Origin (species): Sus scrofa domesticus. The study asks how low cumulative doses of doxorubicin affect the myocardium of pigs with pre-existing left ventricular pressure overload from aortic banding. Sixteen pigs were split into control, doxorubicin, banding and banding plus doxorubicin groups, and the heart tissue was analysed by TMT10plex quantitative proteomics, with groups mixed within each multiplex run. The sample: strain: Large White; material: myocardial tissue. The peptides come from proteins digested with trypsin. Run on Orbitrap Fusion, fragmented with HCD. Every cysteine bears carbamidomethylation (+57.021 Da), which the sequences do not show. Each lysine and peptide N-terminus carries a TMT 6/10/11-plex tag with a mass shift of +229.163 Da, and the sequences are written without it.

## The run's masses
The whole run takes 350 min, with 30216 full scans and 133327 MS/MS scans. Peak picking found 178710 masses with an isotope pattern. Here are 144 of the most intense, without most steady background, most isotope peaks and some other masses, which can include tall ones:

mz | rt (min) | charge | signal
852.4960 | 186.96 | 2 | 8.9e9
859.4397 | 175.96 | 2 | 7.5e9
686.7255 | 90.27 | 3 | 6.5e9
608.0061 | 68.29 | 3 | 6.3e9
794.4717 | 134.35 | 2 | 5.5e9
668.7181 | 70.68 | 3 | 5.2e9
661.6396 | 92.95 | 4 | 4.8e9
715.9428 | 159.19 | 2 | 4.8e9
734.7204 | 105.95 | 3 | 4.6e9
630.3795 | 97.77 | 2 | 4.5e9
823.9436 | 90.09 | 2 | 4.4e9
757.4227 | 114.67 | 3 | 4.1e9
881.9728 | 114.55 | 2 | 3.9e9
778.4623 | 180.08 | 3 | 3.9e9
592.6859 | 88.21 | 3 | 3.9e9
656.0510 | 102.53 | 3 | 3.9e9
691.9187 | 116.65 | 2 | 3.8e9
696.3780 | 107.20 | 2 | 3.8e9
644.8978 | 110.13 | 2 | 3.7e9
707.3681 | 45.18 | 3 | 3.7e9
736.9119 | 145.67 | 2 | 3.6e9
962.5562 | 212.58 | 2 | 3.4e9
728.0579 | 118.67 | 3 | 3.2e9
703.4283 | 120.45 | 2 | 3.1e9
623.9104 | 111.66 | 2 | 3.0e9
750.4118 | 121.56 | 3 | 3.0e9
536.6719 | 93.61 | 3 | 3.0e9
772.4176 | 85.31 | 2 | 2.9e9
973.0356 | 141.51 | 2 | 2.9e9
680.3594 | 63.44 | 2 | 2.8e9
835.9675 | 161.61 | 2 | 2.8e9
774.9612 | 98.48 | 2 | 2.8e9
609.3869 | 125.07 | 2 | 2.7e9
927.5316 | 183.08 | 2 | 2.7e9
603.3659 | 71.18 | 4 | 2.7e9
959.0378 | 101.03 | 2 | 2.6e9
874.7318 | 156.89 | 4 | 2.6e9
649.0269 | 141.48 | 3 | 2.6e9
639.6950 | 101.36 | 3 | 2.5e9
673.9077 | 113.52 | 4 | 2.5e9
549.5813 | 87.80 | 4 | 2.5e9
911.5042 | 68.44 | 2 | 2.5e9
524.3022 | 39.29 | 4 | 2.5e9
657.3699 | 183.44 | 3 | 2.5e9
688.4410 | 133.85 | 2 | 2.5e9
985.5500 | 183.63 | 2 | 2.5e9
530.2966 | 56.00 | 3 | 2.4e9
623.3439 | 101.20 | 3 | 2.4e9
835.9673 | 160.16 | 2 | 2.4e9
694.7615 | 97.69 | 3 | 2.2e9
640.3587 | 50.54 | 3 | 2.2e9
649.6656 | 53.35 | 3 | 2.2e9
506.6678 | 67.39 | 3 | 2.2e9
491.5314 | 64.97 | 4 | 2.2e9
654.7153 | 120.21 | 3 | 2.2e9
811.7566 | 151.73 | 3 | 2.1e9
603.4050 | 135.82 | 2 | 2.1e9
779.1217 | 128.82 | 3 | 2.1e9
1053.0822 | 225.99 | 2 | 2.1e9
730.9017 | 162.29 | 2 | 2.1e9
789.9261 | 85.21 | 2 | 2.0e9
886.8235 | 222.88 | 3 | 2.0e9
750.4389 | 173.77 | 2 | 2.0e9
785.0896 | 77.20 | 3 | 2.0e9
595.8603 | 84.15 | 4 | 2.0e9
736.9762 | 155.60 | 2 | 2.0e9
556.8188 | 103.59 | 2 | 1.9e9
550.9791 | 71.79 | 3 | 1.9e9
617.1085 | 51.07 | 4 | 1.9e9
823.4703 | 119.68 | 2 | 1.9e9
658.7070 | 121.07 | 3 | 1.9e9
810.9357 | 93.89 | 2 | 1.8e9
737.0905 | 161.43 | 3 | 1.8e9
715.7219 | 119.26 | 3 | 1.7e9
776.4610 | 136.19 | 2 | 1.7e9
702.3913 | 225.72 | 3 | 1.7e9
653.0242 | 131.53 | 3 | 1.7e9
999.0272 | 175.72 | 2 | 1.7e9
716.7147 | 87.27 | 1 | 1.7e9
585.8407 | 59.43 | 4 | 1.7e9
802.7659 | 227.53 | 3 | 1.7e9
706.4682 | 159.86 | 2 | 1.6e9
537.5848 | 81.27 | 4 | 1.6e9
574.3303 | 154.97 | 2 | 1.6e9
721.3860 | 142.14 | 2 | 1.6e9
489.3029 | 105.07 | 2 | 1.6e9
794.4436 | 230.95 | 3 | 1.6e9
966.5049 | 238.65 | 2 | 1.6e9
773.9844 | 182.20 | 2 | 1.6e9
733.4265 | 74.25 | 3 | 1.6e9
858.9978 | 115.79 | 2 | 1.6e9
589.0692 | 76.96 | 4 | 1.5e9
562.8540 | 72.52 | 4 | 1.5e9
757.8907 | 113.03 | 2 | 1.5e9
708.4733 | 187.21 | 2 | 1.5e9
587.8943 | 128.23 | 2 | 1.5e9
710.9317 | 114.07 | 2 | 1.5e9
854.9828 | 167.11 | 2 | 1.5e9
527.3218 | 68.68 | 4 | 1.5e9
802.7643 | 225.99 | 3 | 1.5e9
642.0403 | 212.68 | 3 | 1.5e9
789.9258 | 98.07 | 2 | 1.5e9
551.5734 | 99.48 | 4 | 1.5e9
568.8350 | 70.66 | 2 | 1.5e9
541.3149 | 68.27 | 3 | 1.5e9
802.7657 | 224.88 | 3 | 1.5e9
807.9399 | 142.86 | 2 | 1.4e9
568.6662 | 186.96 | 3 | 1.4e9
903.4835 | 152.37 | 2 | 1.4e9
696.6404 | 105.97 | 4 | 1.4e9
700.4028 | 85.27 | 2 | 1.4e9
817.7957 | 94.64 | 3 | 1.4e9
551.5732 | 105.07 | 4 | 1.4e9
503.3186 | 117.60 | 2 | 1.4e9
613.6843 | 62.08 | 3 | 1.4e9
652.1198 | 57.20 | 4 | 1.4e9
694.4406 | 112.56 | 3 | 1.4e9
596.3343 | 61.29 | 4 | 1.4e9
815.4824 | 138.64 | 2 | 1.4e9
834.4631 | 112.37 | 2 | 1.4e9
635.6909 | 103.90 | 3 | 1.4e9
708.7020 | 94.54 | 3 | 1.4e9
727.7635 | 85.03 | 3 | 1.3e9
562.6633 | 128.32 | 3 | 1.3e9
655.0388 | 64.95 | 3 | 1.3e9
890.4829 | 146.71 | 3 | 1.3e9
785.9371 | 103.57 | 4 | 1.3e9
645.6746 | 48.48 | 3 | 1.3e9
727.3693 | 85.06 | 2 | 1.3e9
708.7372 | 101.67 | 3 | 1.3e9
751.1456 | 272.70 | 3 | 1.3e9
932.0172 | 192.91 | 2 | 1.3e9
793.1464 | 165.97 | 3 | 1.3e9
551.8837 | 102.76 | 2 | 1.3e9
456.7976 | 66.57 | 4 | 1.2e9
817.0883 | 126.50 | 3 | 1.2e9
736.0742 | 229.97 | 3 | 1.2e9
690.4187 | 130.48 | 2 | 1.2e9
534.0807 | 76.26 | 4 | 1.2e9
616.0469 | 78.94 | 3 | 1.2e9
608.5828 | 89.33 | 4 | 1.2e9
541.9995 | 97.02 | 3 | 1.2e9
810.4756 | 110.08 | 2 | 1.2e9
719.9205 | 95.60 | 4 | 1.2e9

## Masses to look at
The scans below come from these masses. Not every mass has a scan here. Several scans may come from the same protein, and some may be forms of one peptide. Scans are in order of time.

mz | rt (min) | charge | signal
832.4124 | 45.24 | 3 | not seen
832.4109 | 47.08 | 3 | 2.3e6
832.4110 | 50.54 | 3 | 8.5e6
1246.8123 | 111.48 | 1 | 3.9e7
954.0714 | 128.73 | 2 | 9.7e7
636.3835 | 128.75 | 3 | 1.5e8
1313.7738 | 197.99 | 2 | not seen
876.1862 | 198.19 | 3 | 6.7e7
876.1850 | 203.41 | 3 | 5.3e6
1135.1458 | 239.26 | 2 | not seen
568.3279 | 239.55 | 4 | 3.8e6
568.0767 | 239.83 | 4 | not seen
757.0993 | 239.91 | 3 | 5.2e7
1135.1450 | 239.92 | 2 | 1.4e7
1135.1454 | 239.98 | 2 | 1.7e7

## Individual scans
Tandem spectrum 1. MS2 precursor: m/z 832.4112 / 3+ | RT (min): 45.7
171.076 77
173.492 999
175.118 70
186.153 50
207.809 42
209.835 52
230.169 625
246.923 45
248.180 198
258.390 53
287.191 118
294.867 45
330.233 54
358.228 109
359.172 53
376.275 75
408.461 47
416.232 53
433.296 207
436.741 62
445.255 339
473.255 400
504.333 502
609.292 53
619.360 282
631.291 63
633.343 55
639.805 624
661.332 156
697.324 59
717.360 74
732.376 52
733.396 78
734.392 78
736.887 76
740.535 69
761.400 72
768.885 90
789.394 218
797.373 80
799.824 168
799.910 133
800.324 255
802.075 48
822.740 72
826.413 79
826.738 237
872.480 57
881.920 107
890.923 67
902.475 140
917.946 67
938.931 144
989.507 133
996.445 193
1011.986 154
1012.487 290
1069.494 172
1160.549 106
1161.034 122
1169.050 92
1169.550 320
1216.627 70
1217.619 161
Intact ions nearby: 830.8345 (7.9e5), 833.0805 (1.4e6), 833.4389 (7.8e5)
Annotation: 376.275 y1, 433.296 y2, 504.333 y3, 619.360 y4, 733.396 y5, 445.255 y6++, 639.805 y9++, 697.324 y10++, 797.373 y12++, 917.946 y14++, 1011.986 y16++, 1069.494 y17++, 287.191 b1, 358.228 b2, 473.255 b3, 661.332 b5, 789.394 b6, 902.475 b7, 989.507 b8, 1217.619 b10, 881.920 b14++, 938.931 b15++, 996.445 b16++, 872.480 y6-NH3, 436.741 y6-NH3++, 631.291 y9-NH3++, 330.233 a2, 633.343 a5, 761.400 a6, 826.413 p-H2O+++, 826.738 p-NH3+++, 230.169 intact tag, 1012.487 y16++ M+1
Sequence: GAN[Deamidated]STQLSIDNCDRNDAGK - 99%

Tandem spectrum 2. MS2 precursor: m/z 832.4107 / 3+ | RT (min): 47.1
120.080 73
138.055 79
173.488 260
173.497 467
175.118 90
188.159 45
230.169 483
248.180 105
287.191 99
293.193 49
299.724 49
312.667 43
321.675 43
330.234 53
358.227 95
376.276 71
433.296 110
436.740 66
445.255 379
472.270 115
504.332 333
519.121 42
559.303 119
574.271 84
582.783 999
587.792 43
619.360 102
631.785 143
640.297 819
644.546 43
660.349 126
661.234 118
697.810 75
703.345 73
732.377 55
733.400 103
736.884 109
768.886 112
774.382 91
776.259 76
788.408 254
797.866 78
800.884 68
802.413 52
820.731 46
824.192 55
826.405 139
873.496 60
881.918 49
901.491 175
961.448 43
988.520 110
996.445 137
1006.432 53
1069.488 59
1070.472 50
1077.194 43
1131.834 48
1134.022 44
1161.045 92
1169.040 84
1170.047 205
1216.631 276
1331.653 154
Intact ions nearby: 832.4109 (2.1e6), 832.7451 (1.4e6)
Same precursor as scan 1. A modification may sit on another residue here, which would move the fragments between the two sites. The peaks in common include that scan's b14++, b16++, y1, y2, y3, y4, y5 and y6++.
Annotation: 376.276 y1, 433.296 y2, 504.332 y3, 619.360 y4, 733.400 y5, 445.255 y6++, 582.783 y8++, 640.297 y9++, 697.810 y10++, 797.866 y12++, 287.191 b1, 358.227 b2, 472.270 b3, 559.303 b4, 660.349 b5, 788.408 b6, 901.491 b7, 988.520 b8, 1216.631 b10, 1331.653 b11, 881.918 b14++, 996.445 b16++, 436.740 y6-NH3++, 574.271 y8-NH3++, 631.785 y9-NH3++, 330.234 a2, 873.496 a7, 826.405 p-H2O+++, 230.169 intact tag
Sequence: GANSTQLSIDN[Deamidated]CDRNDAGK - 99%

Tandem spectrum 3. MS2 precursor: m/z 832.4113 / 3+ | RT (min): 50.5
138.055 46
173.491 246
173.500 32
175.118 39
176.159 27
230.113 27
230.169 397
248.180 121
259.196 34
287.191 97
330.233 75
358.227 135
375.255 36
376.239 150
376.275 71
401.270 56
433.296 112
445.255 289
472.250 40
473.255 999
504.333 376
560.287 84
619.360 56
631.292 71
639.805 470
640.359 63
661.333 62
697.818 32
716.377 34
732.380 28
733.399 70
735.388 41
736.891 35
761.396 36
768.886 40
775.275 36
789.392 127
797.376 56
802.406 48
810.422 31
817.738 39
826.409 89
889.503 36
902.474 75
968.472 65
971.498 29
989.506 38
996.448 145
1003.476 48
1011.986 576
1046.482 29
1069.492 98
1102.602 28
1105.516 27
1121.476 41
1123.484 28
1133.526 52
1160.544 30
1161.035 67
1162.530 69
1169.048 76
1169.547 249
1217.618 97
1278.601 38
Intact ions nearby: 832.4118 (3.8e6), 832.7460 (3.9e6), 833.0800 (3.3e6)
Same precursor as scan 1, but 5 min later. Shared peaks include that scan's y3, y4, y5, y6++, y9++, y12++, y16++ and y17++.
Annotation: 376.275 y1, 433.296 y2, 504.333 y3, 619.360 y4, 733.399 y5, 889.503 y6, 445.255 y6++, 1278.601 y9, 639.805 y9++, 797.376 y12++, 968.472 y15++, 1011.986 y16++, 1069.492 y17++, 287.191 b1, 358.227 b2, 473.255 b3, 560.287 b4, 661.333 b5, 789.392 b6, 902.474 b7, 989.506 b8, 1217.618 b10, 996.448 b16++, 716.377 y5-NH3, 631.292 y9-NH3++, 1003.476 y16-NH3++, 971.498 b8-H2O, 259.196 a1, 330.233 a2, 761.396 a6, 826.409 p-H2O+++, 230.113 int TQ, 230.169 intact tag
Sequence: GAN[Deamidated]STQLSIDNCDRNDAGK - 99%

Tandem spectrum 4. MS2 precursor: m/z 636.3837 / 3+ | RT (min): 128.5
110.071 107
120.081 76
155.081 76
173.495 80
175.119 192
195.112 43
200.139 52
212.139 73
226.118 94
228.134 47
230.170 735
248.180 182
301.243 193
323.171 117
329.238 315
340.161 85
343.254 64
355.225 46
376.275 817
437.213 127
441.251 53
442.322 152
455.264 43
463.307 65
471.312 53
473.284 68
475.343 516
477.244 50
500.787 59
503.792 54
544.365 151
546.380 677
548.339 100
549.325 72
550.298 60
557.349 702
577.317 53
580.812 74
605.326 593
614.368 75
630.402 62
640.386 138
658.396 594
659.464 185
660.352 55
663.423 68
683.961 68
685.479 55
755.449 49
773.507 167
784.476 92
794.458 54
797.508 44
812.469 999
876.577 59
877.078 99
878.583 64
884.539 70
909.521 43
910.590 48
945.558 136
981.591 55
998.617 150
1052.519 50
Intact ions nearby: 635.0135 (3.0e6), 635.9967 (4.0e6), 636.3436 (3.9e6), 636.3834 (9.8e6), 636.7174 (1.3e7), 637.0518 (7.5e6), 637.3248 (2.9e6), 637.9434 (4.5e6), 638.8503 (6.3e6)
Annotation: 376.275 y1, 475.343 y2, 546.380 y3, 659.464 y4, 773.507 y5, 998.617 y7, 548.339 y8++, 329.238 b1, 442.322 b2, 557.349 b3, 658.396 b4, 755.449 b5, 812.469 b6, 909.521 b7, 884.539 y6-NH3, 981.591 y7-NH3, 640.386 b4-H2O, 794.458 b6-H2O, 301.243 a1, 630.402 a4, 784.476 a6, 155.081 int PG, 195.112 int PP, 200.139 int NL-CO, 226.118 int PQ, 228.134 int NL, 323.171 int PPQ, 340.161 int PQN, 437.213 int PPQN, 477.244 int PGPPQ, 550.298 int PPQNL, 230.170 intact tag
Sequence: VLDTPGPPQNLAVK - 99%

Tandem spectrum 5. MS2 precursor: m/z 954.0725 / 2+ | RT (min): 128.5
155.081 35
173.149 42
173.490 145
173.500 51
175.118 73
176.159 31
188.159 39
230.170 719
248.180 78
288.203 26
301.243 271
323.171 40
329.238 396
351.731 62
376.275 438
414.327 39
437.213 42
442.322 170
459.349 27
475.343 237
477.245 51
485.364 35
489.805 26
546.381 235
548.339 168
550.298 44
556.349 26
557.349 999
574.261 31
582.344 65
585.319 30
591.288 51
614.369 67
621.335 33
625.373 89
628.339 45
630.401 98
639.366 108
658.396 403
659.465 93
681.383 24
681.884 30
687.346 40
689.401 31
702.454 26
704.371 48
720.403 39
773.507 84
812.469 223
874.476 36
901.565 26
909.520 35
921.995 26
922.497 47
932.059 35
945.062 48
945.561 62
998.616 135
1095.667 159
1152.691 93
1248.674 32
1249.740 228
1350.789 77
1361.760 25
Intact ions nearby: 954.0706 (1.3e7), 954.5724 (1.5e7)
The same neutral mass as scan 4, at another charge and at about the same time. Recurring here: that scan's b7, y1, y2, y3, y4, y5, y7 and y8++.
Annotation: 376.275 y1, 475.343 y2, 546.381 y3, 659.465 y4, 773.507 y5, 901.565 y6, 998.616 y7, 1095.667 y8, 548.339 y8++, 1152.691 y9, 1249.740 y10, 625.373 y10++, 1350.789 y11, 329.238 b1, 442.322 b2, 557.349 b3, 658.396 b4, 812.469 b6, 909.520 b7, 1248.674 b10, 1361.760 b11, 301.243 a1, 414.327 a2, 630.401 a4, 945.062 p-H2O++, 945.561 p-NH3++, 155.081 int PG, 323.171 int PPQ, 437.213 int PPQN, 477.245 int PGPPQ, 550.298 int PPQNL, 591.288 int PGPPQN, 621.335 int PPQNLA, 230.170 intact tag
Sequence: VLDTPGPPQNLAVK - 99%

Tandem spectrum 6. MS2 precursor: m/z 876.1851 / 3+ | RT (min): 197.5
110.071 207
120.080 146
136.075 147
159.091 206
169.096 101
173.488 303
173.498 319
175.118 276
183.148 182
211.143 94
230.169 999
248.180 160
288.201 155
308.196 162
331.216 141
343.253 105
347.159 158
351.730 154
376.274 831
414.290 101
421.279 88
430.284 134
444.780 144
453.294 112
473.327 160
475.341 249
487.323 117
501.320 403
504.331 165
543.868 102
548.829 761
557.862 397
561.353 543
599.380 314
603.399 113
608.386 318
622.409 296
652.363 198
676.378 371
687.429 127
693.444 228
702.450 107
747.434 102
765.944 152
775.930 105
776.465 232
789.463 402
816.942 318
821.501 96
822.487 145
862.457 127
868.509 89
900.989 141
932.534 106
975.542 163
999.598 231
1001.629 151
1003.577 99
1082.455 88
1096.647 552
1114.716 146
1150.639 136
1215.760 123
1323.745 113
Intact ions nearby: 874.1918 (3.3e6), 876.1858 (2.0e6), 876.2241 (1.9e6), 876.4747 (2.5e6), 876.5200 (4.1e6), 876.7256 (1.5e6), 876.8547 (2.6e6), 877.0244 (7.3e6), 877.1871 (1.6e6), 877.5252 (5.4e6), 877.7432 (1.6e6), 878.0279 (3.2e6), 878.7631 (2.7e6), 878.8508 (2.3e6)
Annotation: 376.274 y1, 504.331 y3, 561.353 y4, 676.378 y5, 789.463 y6, 999.598 y8, 1096.647 y9, 548.829 y9++, 702.450 b2, 351.730 b2++, 444.780 b4++, 1001.629 b5, 501.320 b5++, 1114.716 b6, 557.862 b6++, 1215.760 b7, 608.386 b7++, 765.944 b9++, 430.284 y2-NH3, 599.380 b7-H2O++, 183.148 int PI-CO, 211.143 int PI, 308.196 int PPI, 421.279 int PPII, 159.091 immonium W, 230.169 intact tag
Sequence: KDSVLLTWEPPIIDGGAK - 99%
Probable co-eluting peptide: TVLGNFAAFVQK (2+), giving 603.399 y3, 821.501 y5, 932.534 b7, 1003.577 b8, 1150.639 b9

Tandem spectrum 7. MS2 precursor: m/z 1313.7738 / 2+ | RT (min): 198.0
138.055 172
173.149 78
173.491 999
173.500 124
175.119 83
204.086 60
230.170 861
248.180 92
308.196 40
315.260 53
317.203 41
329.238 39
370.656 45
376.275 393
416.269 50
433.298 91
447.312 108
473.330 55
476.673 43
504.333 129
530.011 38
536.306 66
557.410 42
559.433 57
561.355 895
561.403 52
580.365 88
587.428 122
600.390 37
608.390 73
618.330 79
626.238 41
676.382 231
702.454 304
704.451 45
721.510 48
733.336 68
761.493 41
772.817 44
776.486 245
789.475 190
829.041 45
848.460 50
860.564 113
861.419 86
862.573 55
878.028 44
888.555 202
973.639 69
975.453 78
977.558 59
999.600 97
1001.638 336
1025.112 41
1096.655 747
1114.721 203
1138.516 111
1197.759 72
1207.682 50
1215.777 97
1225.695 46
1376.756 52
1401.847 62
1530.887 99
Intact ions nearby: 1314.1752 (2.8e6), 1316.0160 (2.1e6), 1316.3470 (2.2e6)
Same neutral mass as scan 6, at another charge and at about the same time. Recurring here: that scan's b6, b7, y1, y3, y4, y5, y8 and y9.
Annotation: 376.275 y1, 447.312 y2, 504.333 y3, 561.355 y4, 676.382 y5, 999.600 y8, 1096.655 y9, 1225.695 y10, 587.428 b1, 702.454 b2, 888.555 b4, 1001.638 b5, 1114.721 b6, 1215.777 b7, 1401.847 b8, 1530.887 b9, 1207.682 y10-H2O, 1197.759 b7-H2O, 559.433 a1, 761.493 a3, 860.564 a4, 973.639 a5, 308.196 int PPI, 536.306 int PPIID, 230.170 intact tag
Sequence: KDSVLLTWEPPIIDGGAK - 99%

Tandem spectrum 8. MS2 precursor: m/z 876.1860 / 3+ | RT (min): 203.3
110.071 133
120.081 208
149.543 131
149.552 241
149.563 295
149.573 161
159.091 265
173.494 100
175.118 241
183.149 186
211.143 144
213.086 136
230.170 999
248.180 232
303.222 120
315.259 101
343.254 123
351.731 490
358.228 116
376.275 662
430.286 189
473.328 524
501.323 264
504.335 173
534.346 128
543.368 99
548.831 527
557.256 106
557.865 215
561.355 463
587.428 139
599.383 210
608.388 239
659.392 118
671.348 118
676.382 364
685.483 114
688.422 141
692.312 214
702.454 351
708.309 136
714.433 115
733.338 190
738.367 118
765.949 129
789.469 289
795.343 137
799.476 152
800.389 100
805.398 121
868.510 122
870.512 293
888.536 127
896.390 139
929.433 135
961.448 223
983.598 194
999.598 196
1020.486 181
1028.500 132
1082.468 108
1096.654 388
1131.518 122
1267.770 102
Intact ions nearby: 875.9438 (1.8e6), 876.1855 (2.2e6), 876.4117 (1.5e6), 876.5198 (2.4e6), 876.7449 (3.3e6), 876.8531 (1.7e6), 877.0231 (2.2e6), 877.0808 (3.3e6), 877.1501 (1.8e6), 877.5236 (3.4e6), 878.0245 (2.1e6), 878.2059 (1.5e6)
Same precursor as scan 6, but 6 min later. Shared peaks include scan 6's y1, y3, y4, y5, y6, y8, y9 and y9++.
Annotation: 376.275 y1, 504.335 y3, 561.355 y4, 676.382 y5, 789.469 y6, 999.598 y8, 1096.654 y9, 548.831 y9++, 587.428 b1, 702.454 b2, 351.731 b2++, 501.323 b5++, 557.865 b6++, 608.388 b7++, 765.949 b9++, 430.286 y2-NH3, 599.383 b7-H2O++, 870.512 p-NH3+++, 183.149 int PI-CO, 211.143 int PI, 159.091 immonium W, 230.170 intact tag
Sequence: KDSVLLTWEPPIIDGGAK - 99%

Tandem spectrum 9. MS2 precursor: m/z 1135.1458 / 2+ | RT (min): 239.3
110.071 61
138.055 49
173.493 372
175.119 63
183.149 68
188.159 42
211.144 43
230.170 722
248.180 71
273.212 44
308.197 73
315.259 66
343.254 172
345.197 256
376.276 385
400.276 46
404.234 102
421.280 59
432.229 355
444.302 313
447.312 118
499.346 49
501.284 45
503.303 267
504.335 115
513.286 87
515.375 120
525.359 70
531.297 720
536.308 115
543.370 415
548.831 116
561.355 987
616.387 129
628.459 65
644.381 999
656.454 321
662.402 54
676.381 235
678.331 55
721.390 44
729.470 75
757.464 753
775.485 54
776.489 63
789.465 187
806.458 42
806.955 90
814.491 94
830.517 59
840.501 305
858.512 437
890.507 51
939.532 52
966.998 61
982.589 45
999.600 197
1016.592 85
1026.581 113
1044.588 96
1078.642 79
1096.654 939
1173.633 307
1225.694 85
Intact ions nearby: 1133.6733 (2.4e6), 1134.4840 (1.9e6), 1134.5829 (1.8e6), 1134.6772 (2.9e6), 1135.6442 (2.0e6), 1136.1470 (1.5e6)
Relative to scan 7, this peptide measures about 357.26 Da lighter. Shared peaks include scan 7's y1, y2, y3, y4, y5, y8, y9 and y10. Shifted by that mass: that scan's b2 to 345.197 (b1 here), b4 to 531.297 (b3 here), b5 to 644.381 (b4 here), b6 to 757.464 (b5 here), b7 to 858.512 (b6 here).
Annotation: 376.276 y1, 447.312 y2, 504.335 y3, 561.355 y4, 676.381 y5, 789.465 y6, 999.600 y8, 1096.654 y9, 548.831 y9++, 1225.694 y10, 345.197 b1, 432.229 b2, 531.297 b3, 644.381 b4, 757.464 b5, 858.512 b6, 1044.588 b7, 1173.633 b8, 1078.642 y9-H2O, 513.286 b3-H2O, 840.501 b6-H2O, 1026.581 b7-H2O, 404.234 a2, 503.303 a3, 616.387 a4, 729.470 a5, 830.517 a6, 1016.592 a7, 183.149 int PI-CO, 211.144 int PI, 308.197 int PPI, 421.280 int PPII, 536.308 int PPIID, 230.170 intact tag
Sequence: DSVLLTWEPPIIDGGAK - 99%
Probable co-eluting peptide: LTVLPPELGNLDLTGQK (2+), giving 444.302 b2, 543.370 b3, 656.454 b4, 662.402 y4, 775.485 y5, 890.507 y6

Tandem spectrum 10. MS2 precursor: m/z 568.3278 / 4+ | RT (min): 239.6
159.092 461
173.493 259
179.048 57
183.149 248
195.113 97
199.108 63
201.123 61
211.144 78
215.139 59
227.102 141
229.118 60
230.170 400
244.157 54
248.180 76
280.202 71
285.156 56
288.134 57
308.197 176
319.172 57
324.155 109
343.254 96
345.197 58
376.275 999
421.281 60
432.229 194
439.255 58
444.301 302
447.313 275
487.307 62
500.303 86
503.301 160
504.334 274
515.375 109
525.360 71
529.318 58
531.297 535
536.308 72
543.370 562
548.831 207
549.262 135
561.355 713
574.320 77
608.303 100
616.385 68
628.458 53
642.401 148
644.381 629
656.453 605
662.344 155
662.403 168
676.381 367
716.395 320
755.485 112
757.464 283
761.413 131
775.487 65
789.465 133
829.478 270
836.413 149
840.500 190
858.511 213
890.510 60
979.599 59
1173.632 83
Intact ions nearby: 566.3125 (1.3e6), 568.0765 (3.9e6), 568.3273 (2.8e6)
Annotation: 376.275 y1, 447.313 y2, 504.334 y3, 561.355 y4, 676.381 y5, 789.465 y6, 500.303 y8++, 548.831 y9++, 345.197 b1, 432.229 b2, 531.297 b3, 644.381 b4, 757.464 b5, 858.511 b6, 1173.632 b8, 487.307 y3-NH3, 244.157 y3-NH3++, 840.500 b6-H2O, 503.301 a3, 616.385 a4, 183.149 int PI-CO, 195.113 int PP, 199.108 int EP-CO, 201.123 int ID-CO, 211.144 int PI, 215.139 int LT, 227.102 int EP, 229.118 int ID, 288.134 int TW, 308.197 int PPI, 324.155 int EPP, 421.281 int PPII, 439.255 int PIID, 536.308 int PPIID, 159.092 immonium W, 230.170 intact tag
Sequence: DSVLLTWEPPIIDGGAK as its M+1 isotope - 99%

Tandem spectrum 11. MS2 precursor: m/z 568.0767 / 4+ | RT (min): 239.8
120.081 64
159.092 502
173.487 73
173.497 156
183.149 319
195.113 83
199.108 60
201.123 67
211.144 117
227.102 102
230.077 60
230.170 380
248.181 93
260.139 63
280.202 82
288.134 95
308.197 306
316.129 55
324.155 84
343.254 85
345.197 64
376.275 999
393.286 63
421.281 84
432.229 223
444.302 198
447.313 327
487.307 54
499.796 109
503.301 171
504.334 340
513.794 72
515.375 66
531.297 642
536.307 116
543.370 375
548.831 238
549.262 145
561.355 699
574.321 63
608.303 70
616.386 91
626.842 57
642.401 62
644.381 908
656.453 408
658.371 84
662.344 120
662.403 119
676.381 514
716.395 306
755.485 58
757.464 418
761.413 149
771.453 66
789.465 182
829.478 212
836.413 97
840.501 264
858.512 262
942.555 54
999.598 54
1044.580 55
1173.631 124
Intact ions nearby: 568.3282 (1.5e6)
Same neutral mass as scan 9, at another charge. Shared peaks include that scan's y1, y2, y3, y4, y5, y6, y8 and y9++.
Annotation: 376.275 y1, 447.313 y2, 504.334 y3, 561.355 y4, 676.381 y5, 789.465 y6, 999.598 y8, 548.831 y9++, 345.197 b1, 432.229 b2, 531.297 b3, 644.381 b4, 757.464 b5, 858.512 b6, 1173.631 b8, 487.307 y3-NH3, 658.371 y5-H2O, 771.453 y6-H2O, 840.501 b6-H2O, 503.301 a3, 616.386 a4, 183.149 int PI-CO, 195.113 int PP, 199.108 int EP-CO, 211.144 int PI, 227.102 int EP, 230.077 int DGG, 260.139 int TW-CO, 288.134 int TW, 308.197 int PPI, 316.129 int WE, 324.155 int EPP, 421.281 int PPII, 536.307 int PPIID, 159.092 immonium W, 230.170 intact tag
Sequence: DSVLLTWEPPIIDGGAK - 99%

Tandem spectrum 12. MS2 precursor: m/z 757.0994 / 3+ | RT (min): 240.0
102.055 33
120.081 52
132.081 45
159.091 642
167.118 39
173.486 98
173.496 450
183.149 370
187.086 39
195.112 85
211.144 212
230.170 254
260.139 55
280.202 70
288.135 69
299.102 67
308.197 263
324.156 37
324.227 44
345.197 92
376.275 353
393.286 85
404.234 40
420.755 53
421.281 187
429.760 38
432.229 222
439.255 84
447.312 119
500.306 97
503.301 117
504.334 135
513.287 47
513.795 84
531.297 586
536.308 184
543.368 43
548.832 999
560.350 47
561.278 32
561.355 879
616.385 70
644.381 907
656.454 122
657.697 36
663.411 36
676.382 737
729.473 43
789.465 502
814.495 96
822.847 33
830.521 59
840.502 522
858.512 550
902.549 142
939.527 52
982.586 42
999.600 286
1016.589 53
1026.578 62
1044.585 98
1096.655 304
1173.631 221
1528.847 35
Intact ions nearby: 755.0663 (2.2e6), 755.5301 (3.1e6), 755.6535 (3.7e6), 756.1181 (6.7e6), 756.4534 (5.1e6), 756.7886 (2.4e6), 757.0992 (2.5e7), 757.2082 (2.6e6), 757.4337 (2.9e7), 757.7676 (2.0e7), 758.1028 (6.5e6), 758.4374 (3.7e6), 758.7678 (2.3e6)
Same neutral mass as scan 9, in a different charge state. Recurring here: that scan's y2, y3, y4, y5, y6, y8, y9 and y9++.
Annotation: 376.275 y1, 447.312 y2, 504.334 y3, 561.355 y4, 676.382 y5, 789.465 y6, 902.549 y7, 999.600 y8, 500.306 y8++, 1096.655 y9, 548.832 y9++, 345.197 b1, 432.229 b2, 531.297 b3, 644.381 b4, 858.512 b6, 1044.585 b7, 1173.631 b8, 513.287 b3-H2O, 840.502 b6-H2O, 1026.578 b7-H2O, 404.234 a2, 503.301 a3, 616.385 a4, 830.521 a6, 167.118 int PP-CO, 183.149 int PI-CO, 195.112 int PP, 211.144 int PI, 260.139 int TW-CO, 288.135 int TW, 308.197 int PPI, 324.156 int EPP, 324.227 int PII, 421.281 int PPII, 439.255 int PIID, 536.308 int PPIID, 102.055 immonium E, 159.091 immonium W, 230.170 intact tag
Sequence: DSVLLTWEPPIIDGGAK - 99%

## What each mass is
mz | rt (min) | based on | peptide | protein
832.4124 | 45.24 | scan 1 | GAN[Deamidated]STQLSIDNCDRNDAGK | Titin (A0A8D1CN76)
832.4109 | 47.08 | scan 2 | GANSTQLSIDN[Deamidated]CDRNDAGK | Titin (A0A8D1CN76)
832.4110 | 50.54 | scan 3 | GAN[Deamidated]STQLSIDNCDRNDAGK | Titin (A0A8D1CN76)
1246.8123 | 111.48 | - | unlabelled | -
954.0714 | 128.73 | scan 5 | VLDTPGPPQNLAVK | Titin (A0A8D1CN76)
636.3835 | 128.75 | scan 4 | VLDTPGPPQNLAVK | Titin (A0A8D1CN76)
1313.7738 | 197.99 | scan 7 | KDSVLLTWEPPIIDGGAK | Titin (A0A8D1CN76)
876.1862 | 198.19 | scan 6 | KDSVLLTWEPPIIDGGAK | Titin (A0A8D1CN76)
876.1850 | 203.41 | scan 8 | KDSVLLTWEPPIIDGGAK | Titin (A0A8D1CN76)
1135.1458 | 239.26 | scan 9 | DSVLLTWEPPIIDGGAK | Titin (A0A8D1CN76)
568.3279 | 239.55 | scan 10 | DSVLLTWEPPIIDGGAK as its M+1 isotope | Titin (A0A8D1CN76)
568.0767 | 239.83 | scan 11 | DSVLLTWEPPIIDGGAK | Titin (A0A8D1CN76)
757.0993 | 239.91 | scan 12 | DSVLLTWEPPIIDGGAK | Titin (A0A8D1CN76)
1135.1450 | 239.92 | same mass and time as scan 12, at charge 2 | DSVLLTWEPPIIDGGAK | Titin (A0A8D1CN76)
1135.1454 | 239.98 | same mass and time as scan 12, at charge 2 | DSVLLTWEPPIIDGGAK | Titin (A0A8D1CN76)

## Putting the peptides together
- Scans 1, 2, 3, 4, 5, 6, 7, 8, 9, 10, 11 and 12: 4 peptides of Titin (A0A8D1CN76). These scans cover residues 17671-17689, 17709-17722 and 17726-17743 of its 27023 residues.